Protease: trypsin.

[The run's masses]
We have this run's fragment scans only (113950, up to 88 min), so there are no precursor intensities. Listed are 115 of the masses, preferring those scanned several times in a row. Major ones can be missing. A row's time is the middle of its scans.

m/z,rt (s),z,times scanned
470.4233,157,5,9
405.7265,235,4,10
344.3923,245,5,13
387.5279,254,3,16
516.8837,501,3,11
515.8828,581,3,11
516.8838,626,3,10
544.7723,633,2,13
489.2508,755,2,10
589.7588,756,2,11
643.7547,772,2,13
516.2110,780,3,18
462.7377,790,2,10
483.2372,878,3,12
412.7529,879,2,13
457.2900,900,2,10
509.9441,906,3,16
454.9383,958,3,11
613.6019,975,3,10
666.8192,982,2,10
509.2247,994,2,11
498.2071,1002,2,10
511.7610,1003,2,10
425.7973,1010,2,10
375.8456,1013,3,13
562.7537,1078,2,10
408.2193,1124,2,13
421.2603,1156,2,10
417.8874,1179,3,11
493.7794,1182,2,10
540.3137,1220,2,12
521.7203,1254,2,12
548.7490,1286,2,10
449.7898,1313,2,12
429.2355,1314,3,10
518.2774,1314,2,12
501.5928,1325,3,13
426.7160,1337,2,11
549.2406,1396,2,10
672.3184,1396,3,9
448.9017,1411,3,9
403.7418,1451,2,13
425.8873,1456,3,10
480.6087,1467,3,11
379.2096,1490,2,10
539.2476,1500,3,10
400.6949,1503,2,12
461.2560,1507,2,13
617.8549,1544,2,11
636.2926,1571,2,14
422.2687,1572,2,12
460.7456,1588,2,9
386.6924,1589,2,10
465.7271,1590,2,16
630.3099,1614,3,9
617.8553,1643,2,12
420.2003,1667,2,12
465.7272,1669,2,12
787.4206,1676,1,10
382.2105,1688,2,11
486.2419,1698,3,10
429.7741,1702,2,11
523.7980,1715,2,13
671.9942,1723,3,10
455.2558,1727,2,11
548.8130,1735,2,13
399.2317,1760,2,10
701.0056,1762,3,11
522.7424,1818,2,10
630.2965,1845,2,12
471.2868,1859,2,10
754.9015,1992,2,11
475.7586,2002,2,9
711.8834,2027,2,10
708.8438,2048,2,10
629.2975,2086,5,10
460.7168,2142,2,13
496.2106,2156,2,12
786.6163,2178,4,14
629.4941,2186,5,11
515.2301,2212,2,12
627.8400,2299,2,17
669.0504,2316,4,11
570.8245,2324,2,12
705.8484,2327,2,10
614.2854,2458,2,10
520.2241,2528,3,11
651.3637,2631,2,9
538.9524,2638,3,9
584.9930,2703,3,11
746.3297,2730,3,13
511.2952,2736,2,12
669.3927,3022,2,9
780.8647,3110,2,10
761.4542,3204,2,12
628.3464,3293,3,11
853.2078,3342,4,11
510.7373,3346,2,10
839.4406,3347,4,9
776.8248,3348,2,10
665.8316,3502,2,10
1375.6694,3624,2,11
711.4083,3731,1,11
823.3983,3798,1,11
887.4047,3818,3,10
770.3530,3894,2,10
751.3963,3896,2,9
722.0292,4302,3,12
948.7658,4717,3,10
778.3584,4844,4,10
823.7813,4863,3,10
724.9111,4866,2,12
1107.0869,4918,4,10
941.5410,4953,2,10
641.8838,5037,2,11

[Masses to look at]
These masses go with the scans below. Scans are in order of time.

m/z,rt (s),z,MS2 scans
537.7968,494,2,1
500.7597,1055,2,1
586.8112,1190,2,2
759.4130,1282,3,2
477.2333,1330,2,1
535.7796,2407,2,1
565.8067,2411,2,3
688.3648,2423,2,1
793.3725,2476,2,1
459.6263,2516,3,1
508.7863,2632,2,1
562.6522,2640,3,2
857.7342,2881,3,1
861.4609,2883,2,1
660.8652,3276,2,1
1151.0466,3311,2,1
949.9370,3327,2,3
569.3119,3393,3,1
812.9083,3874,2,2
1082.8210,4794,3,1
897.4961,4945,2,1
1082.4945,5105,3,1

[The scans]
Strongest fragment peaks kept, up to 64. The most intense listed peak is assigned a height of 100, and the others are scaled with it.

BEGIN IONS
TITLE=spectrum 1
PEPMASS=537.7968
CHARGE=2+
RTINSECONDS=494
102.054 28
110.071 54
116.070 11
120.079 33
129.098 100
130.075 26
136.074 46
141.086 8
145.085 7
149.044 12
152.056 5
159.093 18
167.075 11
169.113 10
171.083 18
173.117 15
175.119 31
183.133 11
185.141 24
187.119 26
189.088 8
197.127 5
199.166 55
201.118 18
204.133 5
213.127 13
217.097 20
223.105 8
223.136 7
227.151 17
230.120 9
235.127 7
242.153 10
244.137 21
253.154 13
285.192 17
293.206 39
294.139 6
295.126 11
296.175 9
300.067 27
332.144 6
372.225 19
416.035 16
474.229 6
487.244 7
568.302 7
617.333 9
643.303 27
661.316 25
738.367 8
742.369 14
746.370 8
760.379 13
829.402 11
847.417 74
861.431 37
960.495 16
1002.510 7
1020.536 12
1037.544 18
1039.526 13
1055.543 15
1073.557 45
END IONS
Match: IISVSSDGPAK via the M+1 peak (99%)
What each peak is: 235.127 [y5-H2O²⁺] | 372.225 [y4] | 487.244 [y5] | 643.303 [y7-H2O] | 661.316 [y7] | 742.369 [y8-H2O] | 760.379 [y8] | 829.402 [y9-H2O] | 847.417 [y9] | 960.495 [y10]

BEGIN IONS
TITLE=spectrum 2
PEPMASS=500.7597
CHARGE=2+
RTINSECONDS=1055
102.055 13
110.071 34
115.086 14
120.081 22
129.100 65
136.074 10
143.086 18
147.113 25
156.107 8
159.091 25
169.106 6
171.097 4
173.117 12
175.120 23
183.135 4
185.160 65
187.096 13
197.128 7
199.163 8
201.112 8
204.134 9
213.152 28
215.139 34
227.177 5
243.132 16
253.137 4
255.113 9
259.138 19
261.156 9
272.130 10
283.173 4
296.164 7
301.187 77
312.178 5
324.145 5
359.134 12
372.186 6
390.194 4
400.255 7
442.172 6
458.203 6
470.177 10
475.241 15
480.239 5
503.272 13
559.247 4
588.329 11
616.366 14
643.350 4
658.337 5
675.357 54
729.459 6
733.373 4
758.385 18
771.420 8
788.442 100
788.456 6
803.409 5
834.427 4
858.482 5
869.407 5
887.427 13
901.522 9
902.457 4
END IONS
Match: IEDGWVPGK (99%)
What each peak is: 102.055 [immonium E] | 147.113 [y1] | 159.091 [immonium W] | 204.134 [y2] | 215.139 [a2] | 243.132 [b2] | 301.187 [y3] | 359.134 [int(DGW)] | 400.255 [y4] | 458.203 [int(DGWV)] | 643.350 [y6] | 758.385 [y7] | 869.407 [y8-H2O] | 887.427 [y8]

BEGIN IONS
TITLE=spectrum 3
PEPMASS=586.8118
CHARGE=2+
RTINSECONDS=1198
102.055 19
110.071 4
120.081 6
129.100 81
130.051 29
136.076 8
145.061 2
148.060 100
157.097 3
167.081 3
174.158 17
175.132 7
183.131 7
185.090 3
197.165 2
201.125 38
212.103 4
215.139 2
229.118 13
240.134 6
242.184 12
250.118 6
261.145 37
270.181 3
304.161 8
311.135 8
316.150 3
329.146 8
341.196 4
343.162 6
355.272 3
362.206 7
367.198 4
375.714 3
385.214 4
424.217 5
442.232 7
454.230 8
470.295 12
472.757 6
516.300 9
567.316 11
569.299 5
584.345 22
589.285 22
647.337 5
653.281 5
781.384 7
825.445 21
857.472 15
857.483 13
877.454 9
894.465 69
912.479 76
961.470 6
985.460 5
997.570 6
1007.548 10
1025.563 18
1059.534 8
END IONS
Match: IKLDNPSGSLE (99%)
What each peak is: 102.055 [immonium E] | 130.051 [y1-H2O] | 145.061 [int(SG)] | 148.060 [y1] | 201.125 [int(SL)] | 212.103 [int(NP)] | 229.118 [int(LD)] | 242.184 [b2] | 261.145 [y2] | 329.146 [int(PSGS)] | 341.196 [b6²⁺] | 343.162 [int(LDN)] | 355.272 [b3] | 375.714 [b7-H2O²⁺] | 442.232 [int(PSGSL)] | 470.295 [b4] | 567.316 [b5-NH3] | 584.345 [b5] | 589.285 [y6] | 825.445 [b8] | 894.465 [b9-H2O] | 912.479 [b9] | 997.570 [a10] | 1007.548 [b10-H2O] | 1025.563 [b10] | 1059.534 [y10]

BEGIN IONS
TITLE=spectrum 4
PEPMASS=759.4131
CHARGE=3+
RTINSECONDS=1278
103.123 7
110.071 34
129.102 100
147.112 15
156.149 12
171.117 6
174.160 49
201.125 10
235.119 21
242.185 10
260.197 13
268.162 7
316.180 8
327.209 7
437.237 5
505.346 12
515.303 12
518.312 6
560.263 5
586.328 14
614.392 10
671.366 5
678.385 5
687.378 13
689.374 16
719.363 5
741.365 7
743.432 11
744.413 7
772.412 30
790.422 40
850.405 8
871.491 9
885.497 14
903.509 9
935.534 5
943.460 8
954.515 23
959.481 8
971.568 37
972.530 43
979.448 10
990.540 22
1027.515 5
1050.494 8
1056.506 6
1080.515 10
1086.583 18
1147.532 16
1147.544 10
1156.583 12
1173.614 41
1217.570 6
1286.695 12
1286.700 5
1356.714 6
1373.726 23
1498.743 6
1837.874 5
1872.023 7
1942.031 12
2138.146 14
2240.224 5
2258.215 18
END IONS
Match: HPVALGNTLSISNTQEKPELK (99%)
What each peak is: 110.071 [immonium H] | 129.102 [y1-H2O] | 147.112 [y1] | 201.125 [int(LS)] | 235.119 [b2] | 242.185 [y2-H2O] | 260.197 [y2] | 316.180 [b3-H2O] | 518.312 [b5] | 614.392 [y5] | 671.366 [b7-H2O] | 687.378 [y12²⁺] | 689.374 [b7] | 743.432 [y6] | 772.412 [b8-H2O] | 790.422 [b8] | 871.491 [y7] | 885.497 [b9-H2O] | 903.509 [b9] | 972.530 [y8] | 990.540 [b10] | 1086.583 [y9] | 1156.583 [y10-NH3] | 1173.614 [y10] | 1286.695 [y11] | 1356.714 [y12-NH3] | 1373.726 [y12] | 1872.023 [y17]

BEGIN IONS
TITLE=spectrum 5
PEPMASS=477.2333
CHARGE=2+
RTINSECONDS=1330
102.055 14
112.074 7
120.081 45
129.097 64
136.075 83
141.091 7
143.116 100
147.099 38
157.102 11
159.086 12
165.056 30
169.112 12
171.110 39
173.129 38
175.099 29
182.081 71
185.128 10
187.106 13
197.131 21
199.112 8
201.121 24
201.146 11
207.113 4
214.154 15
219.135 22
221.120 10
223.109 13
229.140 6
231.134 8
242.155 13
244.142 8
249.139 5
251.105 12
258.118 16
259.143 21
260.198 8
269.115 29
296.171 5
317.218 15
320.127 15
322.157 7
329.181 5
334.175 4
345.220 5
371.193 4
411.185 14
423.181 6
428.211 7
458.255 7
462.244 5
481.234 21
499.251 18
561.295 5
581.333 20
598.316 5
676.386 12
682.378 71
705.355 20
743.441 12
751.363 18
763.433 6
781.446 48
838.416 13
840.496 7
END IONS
Match: ALQDAVSSY (99%)
What each peak is: 136.075 [immonium Y] | 182.081 [y1] | 185.128 [b2] | 251.105 [y2-H2O] | 269.115 [y2] | 411.185 [b4-NH3] | 428.211 [b4] | 481.234 [b5-H2O] | 499.251 [b5] | 598.316 [b6]

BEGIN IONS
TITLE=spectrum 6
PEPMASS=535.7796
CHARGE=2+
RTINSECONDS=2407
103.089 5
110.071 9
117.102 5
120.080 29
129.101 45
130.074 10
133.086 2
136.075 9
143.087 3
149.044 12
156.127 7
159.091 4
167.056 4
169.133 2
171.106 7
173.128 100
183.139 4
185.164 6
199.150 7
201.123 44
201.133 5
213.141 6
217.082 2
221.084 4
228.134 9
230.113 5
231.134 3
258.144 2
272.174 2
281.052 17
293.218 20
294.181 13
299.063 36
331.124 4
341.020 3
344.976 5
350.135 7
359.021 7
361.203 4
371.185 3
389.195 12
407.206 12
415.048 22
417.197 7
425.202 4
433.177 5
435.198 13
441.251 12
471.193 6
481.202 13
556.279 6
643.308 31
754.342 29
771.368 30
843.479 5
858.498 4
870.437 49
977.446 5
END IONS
Match: SLVQSDFFK (99%)
What each peak is: 120.080 [immonium F] | 129.101 [y1-H2O] | 173.128 [a2] | 201.123 [b2] | 228.134 [int(VQ)] | 294.181 [y2] | 331.124 [int(QSD)] | 350.135 [int(SDF)] | 441.251 [y3] | 556.279 [y4] | 643.308 [y5] | 754.342 [y6-NH3] | 771.368 [y6] | 870.437 [y7]

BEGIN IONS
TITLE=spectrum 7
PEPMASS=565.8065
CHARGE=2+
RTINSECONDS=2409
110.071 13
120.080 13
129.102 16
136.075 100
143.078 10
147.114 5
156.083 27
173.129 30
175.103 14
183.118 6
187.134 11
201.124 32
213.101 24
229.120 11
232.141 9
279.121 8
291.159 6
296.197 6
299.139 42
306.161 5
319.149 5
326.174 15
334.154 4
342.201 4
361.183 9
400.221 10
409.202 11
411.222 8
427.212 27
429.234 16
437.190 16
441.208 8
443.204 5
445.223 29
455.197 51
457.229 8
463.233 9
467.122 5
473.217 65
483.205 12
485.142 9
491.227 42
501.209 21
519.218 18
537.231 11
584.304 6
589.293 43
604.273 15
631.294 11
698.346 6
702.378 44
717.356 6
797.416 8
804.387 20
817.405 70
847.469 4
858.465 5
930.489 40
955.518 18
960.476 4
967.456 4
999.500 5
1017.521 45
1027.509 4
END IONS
Match: LSLDLVEEGR (99%)
What each peak is: 173.129 [a2] | 201.124 [b2] | 232.141 [y2] | 296.197 [b3-H2O] | 342.201 [int(LDL)] | 361.183 [y3] | 409.202 [y7²⁺] | 411.222 [b4-H2O] | 429.234 [b4] | 457.229 [int(DLVE)] | 589.293 [y5] | 702.378 [y6] | 817.405 [y7] | 930.489 [y8] | 1017.521 [y9]

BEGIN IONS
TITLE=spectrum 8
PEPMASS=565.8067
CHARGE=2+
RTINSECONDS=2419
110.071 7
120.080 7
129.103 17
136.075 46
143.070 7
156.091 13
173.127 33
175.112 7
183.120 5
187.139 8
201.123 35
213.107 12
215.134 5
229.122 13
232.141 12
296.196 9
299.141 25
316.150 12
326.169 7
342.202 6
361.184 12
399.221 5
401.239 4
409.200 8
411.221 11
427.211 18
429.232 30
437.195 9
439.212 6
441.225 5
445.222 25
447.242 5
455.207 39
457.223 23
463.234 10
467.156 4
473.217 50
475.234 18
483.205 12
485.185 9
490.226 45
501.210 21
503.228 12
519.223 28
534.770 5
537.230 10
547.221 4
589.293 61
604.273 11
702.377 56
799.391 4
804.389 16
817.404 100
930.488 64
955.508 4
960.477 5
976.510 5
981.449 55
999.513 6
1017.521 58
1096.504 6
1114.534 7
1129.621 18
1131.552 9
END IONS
Same precursor as scan 7 and at about the same time. The peaks in common include that scan's b4, y2, y3, y5, y6, y7, y8 and y9.
Match: LSLDLVEEGR (99%)
What each peak is: 173.127 [a2] | 201.123 [b2] | 232.141 [y2] | 296.196 [b3-H2O] | 316.150 [int(SLD)] | 342.202 [int(LDL)] | 361.184 [y3] | 401.239 [a4] | 411.221 [b4-H2O] | 429.232 [b4] | 490.226 [y4] | 589.293 [y5] | 702.377 [y6] | 799.391 [y7-H2O] | 817.404 [y7] | 930.488 [y8] | 999.513 [y9-H2O] | 1017.521 [y9]

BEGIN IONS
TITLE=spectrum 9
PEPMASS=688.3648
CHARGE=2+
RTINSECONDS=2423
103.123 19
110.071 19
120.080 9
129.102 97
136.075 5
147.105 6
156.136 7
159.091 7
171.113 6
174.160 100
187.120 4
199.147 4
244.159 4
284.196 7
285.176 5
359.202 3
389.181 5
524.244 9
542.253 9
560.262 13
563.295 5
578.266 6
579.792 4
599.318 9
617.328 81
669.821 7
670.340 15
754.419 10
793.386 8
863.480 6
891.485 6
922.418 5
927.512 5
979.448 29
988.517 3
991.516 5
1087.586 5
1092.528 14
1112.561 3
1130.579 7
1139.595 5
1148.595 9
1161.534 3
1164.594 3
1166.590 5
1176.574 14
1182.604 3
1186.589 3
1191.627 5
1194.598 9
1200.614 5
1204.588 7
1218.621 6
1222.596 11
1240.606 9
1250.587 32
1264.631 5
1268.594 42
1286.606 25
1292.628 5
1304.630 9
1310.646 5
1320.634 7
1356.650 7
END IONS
Match: IGIIGETEGFPSR (90%)
What each peak is: 120.080 [immonium F] | 171.113 [b2] | 284.196 [b3] | 359.202 [y3] | 563.295 [y5] | 793.386 [y7] | 922.418 [y8] | 979.448 [y9] | 1092.528 [y10]

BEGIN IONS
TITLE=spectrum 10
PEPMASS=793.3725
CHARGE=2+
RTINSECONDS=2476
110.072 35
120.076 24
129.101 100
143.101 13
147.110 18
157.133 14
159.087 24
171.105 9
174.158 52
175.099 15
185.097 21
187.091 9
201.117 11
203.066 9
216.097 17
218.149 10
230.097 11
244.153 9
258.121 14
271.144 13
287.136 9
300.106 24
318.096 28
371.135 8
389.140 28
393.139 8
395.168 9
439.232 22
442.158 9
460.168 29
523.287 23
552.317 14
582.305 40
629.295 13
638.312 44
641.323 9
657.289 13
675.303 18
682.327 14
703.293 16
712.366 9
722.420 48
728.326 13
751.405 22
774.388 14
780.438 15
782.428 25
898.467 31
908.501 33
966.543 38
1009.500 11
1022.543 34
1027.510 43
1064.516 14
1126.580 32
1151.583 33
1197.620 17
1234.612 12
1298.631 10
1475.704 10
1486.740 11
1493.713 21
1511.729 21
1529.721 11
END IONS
Match: DSDAAVEFIN[+0.9840]NYVK (95%)
What each peak is: 129.101 [y1-H2O] | 147.110 [y1] | 203.066 [b2] | 318.096 [b3] | 393.139 [int(N[+0.9840]NY)] | 442.158 [b5-H2O] | 460.168 [b5] | 523.287 [y4] | 638.312 [y5] | 751.405 [y6] | 898.467 [y7] | 1009.500 [y8-H2O] | 1027.510 [y8] | 1126.580 [y9] | 1197.620 [y10]

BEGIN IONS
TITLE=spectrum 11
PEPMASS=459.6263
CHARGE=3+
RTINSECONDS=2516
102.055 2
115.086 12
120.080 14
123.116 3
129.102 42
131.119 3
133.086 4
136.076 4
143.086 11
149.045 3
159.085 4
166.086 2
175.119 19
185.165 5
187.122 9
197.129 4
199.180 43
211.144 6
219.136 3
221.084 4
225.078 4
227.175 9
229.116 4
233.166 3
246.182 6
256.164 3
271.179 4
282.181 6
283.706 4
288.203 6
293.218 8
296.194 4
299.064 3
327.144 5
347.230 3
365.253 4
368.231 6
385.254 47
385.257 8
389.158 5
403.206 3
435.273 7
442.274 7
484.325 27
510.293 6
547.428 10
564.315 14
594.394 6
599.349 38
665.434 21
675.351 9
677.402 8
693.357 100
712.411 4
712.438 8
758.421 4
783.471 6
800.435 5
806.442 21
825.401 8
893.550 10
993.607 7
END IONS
Match: AALKPIALDVPLR (99%)
What each peak is: 115.086 [a2] | 175.119 [y1] | 256.164 [b3] | 271.179 [y2-NH3] | 282.181 [int(PIA)] | 288.203 [y2] | 368.231 [y3-NH3] | 385.257 [y3] | 484.325 [y4] | 510.293 [int(PIALD)] | 594.394 [b6] | 599.349 [y5] | 665.434 [b7] | 712.438 [y6] | 783.471 [y7] | 893.550 [b9] | 993.607 [y9]

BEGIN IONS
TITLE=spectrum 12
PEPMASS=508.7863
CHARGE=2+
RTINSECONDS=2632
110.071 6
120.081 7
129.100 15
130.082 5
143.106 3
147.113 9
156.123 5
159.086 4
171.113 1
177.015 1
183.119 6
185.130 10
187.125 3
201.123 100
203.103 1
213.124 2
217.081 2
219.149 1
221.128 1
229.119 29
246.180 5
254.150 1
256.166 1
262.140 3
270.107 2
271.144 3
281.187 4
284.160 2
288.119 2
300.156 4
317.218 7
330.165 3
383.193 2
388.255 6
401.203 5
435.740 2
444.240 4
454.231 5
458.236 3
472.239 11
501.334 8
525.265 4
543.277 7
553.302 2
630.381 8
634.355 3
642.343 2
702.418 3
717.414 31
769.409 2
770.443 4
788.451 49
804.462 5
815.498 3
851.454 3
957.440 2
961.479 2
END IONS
Match: DLASELAAVK (99%)
What each peak is: 147.113 [y1] | 171.113 [int(AV)] | 185.130 [int(LA)] | 201.123 [a2] | 217.081 [int(SE)] | 229.119 [b2] | 246.180 [y2] | 256.166 [int(LAA)] | 270.107 [int(ASE-H2O)] | 288.119 [int(ASE)] | 300.156 [b3] | 317.218 [y3] | 330.165 [int(SEL)] | 388.255 [y4] | 401.203 [int(LASE)] | 630.381 [y6] | 717.414 [y7] | 770.443 [y8-H2O] | 788.451 [y8]

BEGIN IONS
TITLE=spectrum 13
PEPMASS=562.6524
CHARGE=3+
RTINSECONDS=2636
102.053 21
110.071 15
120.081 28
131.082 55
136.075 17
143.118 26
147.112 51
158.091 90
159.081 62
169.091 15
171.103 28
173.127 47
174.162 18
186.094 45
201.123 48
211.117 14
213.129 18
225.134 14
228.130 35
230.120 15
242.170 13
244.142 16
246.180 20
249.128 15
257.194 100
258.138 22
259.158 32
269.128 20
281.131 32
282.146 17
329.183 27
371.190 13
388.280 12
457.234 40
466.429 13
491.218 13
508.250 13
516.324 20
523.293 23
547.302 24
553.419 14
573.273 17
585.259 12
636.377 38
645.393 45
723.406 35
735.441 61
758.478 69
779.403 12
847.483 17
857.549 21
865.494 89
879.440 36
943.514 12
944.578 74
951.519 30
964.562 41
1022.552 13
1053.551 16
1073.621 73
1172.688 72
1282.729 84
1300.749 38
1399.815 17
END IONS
Match: NATVQVESVIEQLKK (99%)
What each peak is: 147.112 [y1] | 158.091 [a2] | 269.128 [b3-H2O] | 329.183 [int(TVQ)] | 371.190 [int(IEQ)] | 645.393 [y5] | 758.478 [y6] | 857.549 [y7] | 944.578 [y8] | 1073.621 [y9] | 1172.688 [y10] | 1282.729 [y11-H2O] | 1300.749 [y11] | 1399.815 [y12]

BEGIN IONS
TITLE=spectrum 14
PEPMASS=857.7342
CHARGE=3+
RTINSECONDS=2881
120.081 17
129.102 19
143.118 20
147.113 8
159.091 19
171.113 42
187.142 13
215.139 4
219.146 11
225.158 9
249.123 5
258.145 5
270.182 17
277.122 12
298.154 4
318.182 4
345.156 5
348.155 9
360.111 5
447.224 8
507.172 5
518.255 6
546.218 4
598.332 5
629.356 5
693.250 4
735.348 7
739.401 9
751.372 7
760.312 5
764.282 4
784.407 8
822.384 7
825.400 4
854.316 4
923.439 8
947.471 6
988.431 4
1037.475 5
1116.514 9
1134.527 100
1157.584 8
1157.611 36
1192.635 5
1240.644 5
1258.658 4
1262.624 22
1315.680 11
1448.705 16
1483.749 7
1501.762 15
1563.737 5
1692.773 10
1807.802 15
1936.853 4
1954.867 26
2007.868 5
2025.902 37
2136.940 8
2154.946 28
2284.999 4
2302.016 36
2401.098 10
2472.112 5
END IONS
Match: VAVFEAFDEDWKPNTSGTSDVEK (99%)
What each peak is: 120.081 [immonium F] | 129.102 [y1-H2O] | 143.118 [a2] | 147.113 [y1] | 159.091 [immonium W] | 171.113 [b2] | 258.145 [y2-H2O] | 270.182 [b3] | 318.182 [int(AVF)] | 348.155 [int(FEA)] | 447.224 [int(AVFE)] | 507.172 [int(FDED)] | 735.348 [y7] | 822.384 [y8] | 923.439 [y9] | 1037.475 [y10] | 1116.514 [y11-H2O] | 1134.527 [y11] | 1262.624 [y12] | 1448.705 [y13] | 1563.737 [y14] | 1692.773 [y15] | 1807.802 [y16] | 1936.853 [y17-H2O] | 1954.867 [y17] | 2025.902 [y18] | 2136.940 [y19-H2O] | 2154.946 [y19] | 2284.999 [y20-NH3] | 2302.016 [y20] | 2401.098 [y21] | 2472.112 [y22]

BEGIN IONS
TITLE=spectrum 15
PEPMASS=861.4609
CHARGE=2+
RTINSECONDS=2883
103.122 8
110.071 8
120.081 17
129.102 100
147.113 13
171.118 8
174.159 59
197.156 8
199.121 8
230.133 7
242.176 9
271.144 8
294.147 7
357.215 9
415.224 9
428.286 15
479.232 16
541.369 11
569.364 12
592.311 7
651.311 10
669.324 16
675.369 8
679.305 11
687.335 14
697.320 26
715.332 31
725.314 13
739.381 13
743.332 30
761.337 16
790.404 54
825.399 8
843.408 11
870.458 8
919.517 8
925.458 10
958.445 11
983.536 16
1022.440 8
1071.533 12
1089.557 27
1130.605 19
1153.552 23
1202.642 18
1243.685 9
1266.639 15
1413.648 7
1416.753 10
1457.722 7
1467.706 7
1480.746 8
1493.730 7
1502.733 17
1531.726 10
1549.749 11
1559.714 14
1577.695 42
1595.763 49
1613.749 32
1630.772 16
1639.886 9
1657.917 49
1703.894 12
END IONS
Match: KLDVLGDEIFINAM[+15.9949]K (99%)
What each peak is: 120.081 [immonium F] | 129.102 [y1-H2O] | 147.113 [y1] | 294.147 [y2] | 357.215 [b3] | 479.232 [y4] | 541.369 [a5] | 569.364 [b5] | 592.311 [y5] | 739.381 [y6] | 870.458 [b8] | 983.536 [b9] | 1089.557 [y10-CH4SO] | 1130.605 [b10] | 1153.552 [y10] | 1202.642 [y11-CH4SO] | 1243.685 [b11] | 1266.639 [y11] | 1480.746 [y13]

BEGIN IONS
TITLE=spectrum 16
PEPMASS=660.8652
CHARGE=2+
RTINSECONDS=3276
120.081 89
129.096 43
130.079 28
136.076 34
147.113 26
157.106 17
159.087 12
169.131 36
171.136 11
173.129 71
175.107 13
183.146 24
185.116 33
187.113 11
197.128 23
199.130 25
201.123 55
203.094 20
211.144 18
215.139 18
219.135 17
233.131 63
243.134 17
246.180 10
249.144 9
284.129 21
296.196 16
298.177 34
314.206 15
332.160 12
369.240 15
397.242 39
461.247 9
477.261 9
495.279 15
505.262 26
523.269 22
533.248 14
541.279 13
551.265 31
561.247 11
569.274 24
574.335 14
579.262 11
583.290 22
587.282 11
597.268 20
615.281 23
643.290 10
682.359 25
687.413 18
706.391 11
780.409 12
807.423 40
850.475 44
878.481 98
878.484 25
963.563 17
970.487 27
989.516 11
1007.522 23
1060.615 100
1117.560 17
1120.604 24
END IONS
Match: SIIEPVVSFAMK (99%)
What each peak is: 120.081 [immonium F] | 147.113 [y1] | 173.129 [a2] | 201.123 [b2] | 296.196 [b3-H2O] | 314.206 [b3] | 332.160 [y3-NH3] | 583.290 [y5] | 682.359 [y6] | 878.481 [y8] | 989.516 [y9-H2O] | 1007.522 [y9] | 1120.604 [y10]

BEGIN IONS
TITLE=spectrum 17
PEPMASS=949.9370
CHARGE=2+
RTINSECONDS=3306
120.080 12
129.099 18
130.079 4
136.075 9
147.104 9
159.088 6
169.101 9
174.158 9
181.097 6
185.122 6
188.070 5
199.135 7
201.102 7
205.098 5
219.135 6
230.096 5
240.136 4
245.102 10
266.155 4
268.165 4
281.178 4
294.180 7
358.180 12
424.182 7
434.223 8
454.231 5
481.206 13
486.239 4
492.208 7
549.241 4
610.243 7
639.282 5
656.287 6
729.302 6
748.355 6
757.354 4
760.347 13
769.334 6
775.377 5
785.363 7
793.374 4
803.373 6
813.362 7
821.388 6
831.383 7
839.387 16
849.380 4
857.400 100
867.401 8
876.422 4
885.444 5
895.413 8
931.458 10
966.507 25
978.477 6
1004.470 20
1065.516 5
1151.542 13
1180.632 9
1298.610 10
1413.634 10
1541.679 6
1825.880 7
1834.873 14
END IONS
Match: M[+15.9949]PIQDFFFPPNDGETK (99%)
What each peak is: 120.080 [immonium F] | 181.097 [b2-CH4SO] | 294.180 [b3-CH4SO] | 358.180 [b3] | 424.182 [int(PPND)] | 434.223 [y4] | 454.231 [int(PIQD)] | 481.206 [int(PPNDG)] | 486.239 [b4] | 610.243 [int(PPNDGE)] | 760.347 [y7] | 839.387 [y8-H2O] | 857.400 [y8] | 867.401 [y15-H2O²⁺] | 876.422 [y15²⁺] | 895.413 [b7] | 978.477 [b8-CH4SO] | 1004.470 [y9] | 1151.542 [y10] | 1298.610 [y11] | 1413.634 [y12] | 1541.679 [y13]

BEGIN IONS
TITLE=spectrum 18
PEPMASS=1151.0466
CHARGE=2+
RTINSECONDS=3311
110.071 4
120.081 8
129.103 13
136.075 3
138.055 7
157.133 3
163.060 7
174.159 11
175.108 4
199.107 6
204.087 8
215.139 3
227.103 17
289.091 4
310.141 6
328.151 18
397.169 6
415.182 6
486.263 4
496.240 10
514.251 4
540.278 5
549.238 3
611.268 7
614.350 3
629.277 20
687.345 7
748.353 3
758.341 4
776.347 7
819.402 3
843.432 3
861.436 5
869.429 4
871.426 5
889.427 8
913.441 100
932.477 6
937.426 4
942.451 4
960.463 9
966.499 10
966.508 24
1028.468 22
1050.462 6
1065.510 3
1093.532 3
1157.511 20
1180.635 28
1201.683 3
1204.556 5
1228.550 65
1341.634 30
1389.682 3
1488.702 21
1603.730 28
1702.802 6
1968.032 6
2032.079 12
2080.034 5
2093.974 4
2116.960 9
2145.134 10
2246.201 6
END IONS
Match: IAPETSVDFIAEDPEFTTYR (99%)
What each peak is: 120.081 [immonium F] | 136.075 [immonium Y] | 157.133 [a2] | 199.107 [int(PE-CO)] | 227.103 [int(PE)] | 310.141 [int(PET-H2O)] | 328.151 [int(PET)] | 415.182 [int(PETS)] | 514.251 [int(PETSV)] | 540.278 [y4] | 629.277 [int(PETSVD)] | 687.345 [y5] | 913.441 [y7] | 932.477 [a9] | 937.426 [y16-NH3²⁺] | 942.451 [b9-H2O] | 960.463 [b9] | 1028.468 [y8] | 1157.511 [y9] | 1228.550 [y10] | 1341.634 [y11] | 1488.702 [y12] | 1603.730 [y13] | 1702.802 [y14] | 2116.960 [y18]

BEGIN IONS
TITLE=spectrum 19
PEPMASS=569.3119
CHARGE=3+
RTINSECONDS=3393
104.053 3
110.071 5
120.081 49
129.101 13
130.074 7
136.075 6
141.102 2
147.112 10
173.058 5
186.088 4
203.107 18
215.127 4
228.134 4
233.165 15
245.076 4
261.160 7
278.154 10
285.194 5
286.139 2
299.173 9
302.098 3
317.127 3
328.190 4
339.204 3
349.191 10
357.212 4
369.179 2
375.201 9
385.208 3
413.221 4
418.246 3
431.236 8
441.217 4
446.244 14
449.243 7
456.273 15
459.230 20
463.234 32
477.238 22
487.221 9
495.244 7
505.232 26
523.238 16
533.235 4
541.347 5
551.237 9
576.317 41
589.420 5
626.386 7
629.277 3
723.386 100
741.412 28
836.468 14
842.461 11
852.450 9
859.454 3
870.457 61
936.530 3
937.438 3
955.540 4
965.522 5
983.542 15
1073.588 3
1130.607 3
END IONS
Compared with scan 15, this peptide measures about 15.99 Da lighter. Shared peaks include that scan's b3, b8, b9, b10 and y1. Moved by the same mass: scan 15's y2 to 278.154, y4 to 463.234, y5 to 576.317, y6 to 723.386.
Match: KLDVLGDEIFINAMK (99%)
What each peak is: 104.053 [immonium M] | 120.081 [immonium F] | 129.101 [y1-H2O] | 147.112 [y1] | 186.088 [int(NA)] | 228.134 [int(IN)] | 233.165 [int(IF-CO)] | 245.076 [int(DE)] | 261.160 [int(IF)] | 278.154 [y2] | 286.139 [int(LGD)] | 299.173 [int(INA)] | 302.098 [int(GDE)] | 317.127 [int(NAM)] | 339.204 [b3-H2O] | 349.191 [y3] | 357.212 [b3] | 375.201 [int(FIN)] | 385.208 [int(DVLG)] | 463.234 [y4] | 505.232 [int(DEIF)] | 576.317 [y5] | 626.386 [b6] | 723.386 [y6] | 741.412 [b7] | 836.468 [y7] | 842.461 [a8] | 852.450 [b8-H2O] | 870.457 [b8] | 955.540 [a9] | 965.522 [y8] | 983.542 [b9] | 1130.607 [b10]

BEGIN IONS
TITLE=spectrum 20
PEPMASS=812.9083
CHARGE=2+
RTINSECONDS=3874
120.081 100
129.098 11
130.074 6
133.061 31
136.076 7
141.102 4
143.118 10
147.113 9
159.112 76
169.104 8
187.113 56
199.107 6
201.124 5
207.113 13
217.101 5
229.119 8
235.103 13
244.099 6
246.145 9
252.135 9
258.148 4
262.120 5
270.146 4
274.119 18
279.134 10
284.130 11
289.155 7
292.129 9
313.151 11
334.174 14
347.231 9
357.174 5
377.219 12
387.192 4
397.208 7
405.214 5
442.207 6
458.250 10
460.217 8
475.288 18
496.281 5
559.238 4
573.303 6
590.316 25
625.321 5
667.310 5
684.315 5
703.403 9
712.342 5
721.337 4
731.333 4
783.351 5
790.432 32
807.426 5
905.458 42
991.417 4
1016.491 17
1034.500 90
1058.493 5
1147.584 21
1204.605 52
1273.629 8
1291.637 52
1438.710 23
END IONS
Match: SVFSGIEDSIDQLSK (99%)
What each peak is: 120.081 [immonium F] | 147.113 [y1] | 159.112 [a2] | 201.124 [int(SI)] | 229.119 [int(ID)] | 258.148 [int(SGI)] | 274.119 [int(FSG-H2O)] | 292.129 [int(FSG)] | 334.174 [b3] | 347.231 [y3] | 357.174 [int(IDQ)] | 405.214 [int(FSGI)] | 460.217 [b5-H2O] | 475.288 [y4] | 573.303 [b6-H2O] | 590.316 [y5] | 703.403 [y6] | 790.432 [y7] | 905.458 [y8] | 1016.491 [y9-H2O] | 1034.500 [y9] | 1147.584 [y10] | 1204.605 [y11] | 1273.629 [y12-H2O] | 1291.637 [y12] | 1438.710 [y13]

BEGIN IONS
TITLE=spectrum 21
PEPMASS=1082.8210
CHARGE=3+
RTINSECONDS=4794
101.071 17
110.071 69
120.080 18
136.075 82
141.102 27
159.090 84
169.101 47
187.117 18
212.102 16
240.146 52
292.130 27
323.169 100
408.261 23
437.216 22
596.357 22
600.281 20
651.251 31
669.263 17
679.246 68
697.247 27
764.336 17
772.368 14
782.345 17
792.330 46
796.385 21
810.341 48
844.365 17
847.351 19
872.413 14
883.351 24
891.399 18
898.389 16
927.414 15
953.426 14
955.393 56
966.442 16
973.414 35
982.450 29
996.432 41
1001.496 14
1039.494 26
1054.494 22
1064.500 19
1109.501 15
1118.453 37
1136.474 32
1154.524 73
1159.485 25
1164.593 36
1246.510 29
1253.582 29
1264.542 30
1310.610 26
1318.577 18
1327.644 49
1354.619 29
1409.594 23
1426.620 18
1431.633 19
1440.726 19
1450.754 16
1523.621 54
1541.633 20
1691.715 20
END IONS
Match: NDM[+15.9949]VQFFGEQLEGYAFTVN[+0.9840]GWVQSYGSR (75%)
What each peak is: 101.071 [immonium Q] | 120.080 [immonium F] | 136.075 [immonium Y] | 159.090 [immonium W] | 292.130 [int(GYA)] | 796.385 [y7] | 891.399 [b8-CH4SO] | 898.389 [b7] | 955.393 [b8] | 1039.494 [y9] | 1154.524 [y10] | 1253.582 [y11] | 1354.619 [y12]

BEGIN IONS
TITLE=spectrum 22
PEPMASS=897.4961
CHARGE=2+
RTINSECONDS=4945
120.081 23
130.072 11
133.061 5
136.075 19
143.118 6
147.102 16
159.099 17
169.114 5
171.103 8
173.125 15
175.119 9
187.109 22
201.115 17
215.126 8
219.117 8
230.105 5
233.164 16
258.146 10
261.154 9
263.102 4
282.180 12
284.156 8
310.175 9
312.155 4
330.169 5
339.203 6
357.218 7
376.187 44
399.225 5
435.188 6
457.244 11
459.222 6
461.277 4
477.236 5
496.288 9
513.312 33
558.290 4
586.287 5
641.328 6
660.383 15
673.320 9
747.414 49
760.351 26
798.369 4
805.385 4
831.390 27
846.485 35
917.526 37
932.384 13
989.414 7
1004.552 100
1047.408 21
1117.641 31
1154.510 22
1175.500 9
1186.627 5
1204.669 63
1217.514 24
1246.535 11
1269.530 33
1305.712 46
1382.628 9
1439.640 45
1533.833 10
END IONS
Match: LFDLTSLSAVSFPQLR (99%)
What each peak is: 120.081 [immonium F] | 175.119 [y1] | 187.109 [int(VS)] | 233.164 [a2] | 258.146 [int(SAV)] | 263.102 [int(FD)] | 312.155 [int(DLT-H2O)] | 330.169 [int(DLT)] | 339.203 [int(PQL)] | 376.187 [b3] | 477.236 [int(FDLT)] | 496.288 [y4-NH3] | 513.312 [y4] | 660.383 [y5] | 747.414 [y6] | 846.485 [y7] | 917.526 [y8] | 1004.552 [y9] | 1117.641 [y10] | 1204.669 [y11] | 1305.712 [y12] | 1533.833 [y14]

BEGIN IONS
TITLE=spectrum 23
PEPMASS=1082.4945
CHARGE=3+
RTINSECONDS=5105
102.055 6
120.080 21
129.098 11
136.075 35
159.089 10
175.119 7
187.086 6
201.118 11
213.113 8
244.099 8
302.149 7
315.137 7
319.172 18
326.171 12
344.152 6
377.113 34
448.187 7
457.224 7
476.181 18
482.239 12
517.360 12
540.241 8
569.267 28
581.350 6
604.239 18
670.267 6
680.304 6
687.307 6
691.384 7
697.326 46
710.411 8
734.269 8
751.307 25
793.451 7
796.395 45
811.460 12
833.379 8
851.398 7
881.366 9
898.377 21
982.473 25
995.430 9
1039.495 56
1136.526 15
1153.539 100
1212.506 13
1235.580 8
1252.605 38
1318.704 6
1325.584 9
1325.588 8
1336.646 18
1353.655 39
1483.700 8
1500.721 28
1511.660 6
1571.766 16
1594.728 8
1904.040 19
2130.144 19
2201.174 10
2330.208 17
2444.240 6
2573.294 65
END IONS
Match: NDM[+15.9949]VQFFGEQLEGYAFTVNGWVQSYGSR (99%)
What each peak is: 102.055 [immonium E] | 120.080 [immonium F] | 136.075 [immonium Y] | 159.089 [immonium W] | 175.119 [y1] | 302.149 [y3-NH3] | 319.172 [y3] | 377.113 [b3] | 448.187 [a4] | 476.181 [b4] | 482.239 [y4] | 540.241 [b5-CH4SO] | 569.267 [y5] | 604.239 [b5] | 680.304 [y6-NH3] | 687.307 [b6-CH4SO] | 697.326 [y6] | 751.307 [b6] | 796.395 [y7] | 898.377 [b7] | 982.473 [y8] | 1039.495 [y9] | 1153.539 [y10] | 1212.506 [b10] | 1235.580 [y11-NH3] | 1252.605 [y11] | 1325.584 [b11] | 1353.655 [y12] | 1483.700 [y13-NH3] | 1500.721 [y13] | 1511.660 [b13] | 1571.766 [y14]

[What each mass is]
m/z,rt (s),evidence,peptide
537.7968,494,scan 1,IISVSSDGPAK via the M+1 peak
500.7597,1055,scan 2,IEDGWVPGK
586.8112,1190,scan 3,IKLDNPSGSLE
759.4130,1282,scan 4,HPVALGNTLSISNTQEKPELK
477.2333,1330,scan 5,ALQDAVSSY
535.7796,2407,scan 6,SLVQSDFFK
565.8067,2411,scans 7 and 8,LSLDLVEEGR
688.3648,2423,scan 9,IGIIGETEGFPSR
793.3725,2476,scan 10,DSDAAVEFIN[+0.9840]NYVK
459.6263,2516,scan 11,AALKPIALDVPLR
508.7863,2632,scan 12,DLASELAAVK
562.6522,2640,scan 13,NATVQVESVIEQLKK
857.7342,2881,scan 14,VAVFEAFDEDWKPNTSGTSDVEK
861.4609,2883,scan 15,KLDVLGDEIFINAM[+15.9949]K
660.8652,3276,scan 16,SIIEPVVSFAMK
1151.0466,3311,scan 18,IAPETSVDFIAEDPEFTTYR
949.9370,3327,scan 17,M[+15.9949]PIQDFFFPPNDGETK
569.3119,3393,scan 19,KLDVLGDEIFINAMK
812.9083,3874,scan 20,SVFSGIEDSIDQLSK
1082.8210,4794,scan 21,NDM[+15.9949]VQFFGEQLEGYAFTVN[+0.9840]GWVQSYGSR (uncertain)
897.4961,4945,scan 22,LFDLTSLSAVSFPQLR
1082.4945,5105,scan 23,NDM[+15.9949]VQFFGEQLEGYAFTVNGWVQSYGSR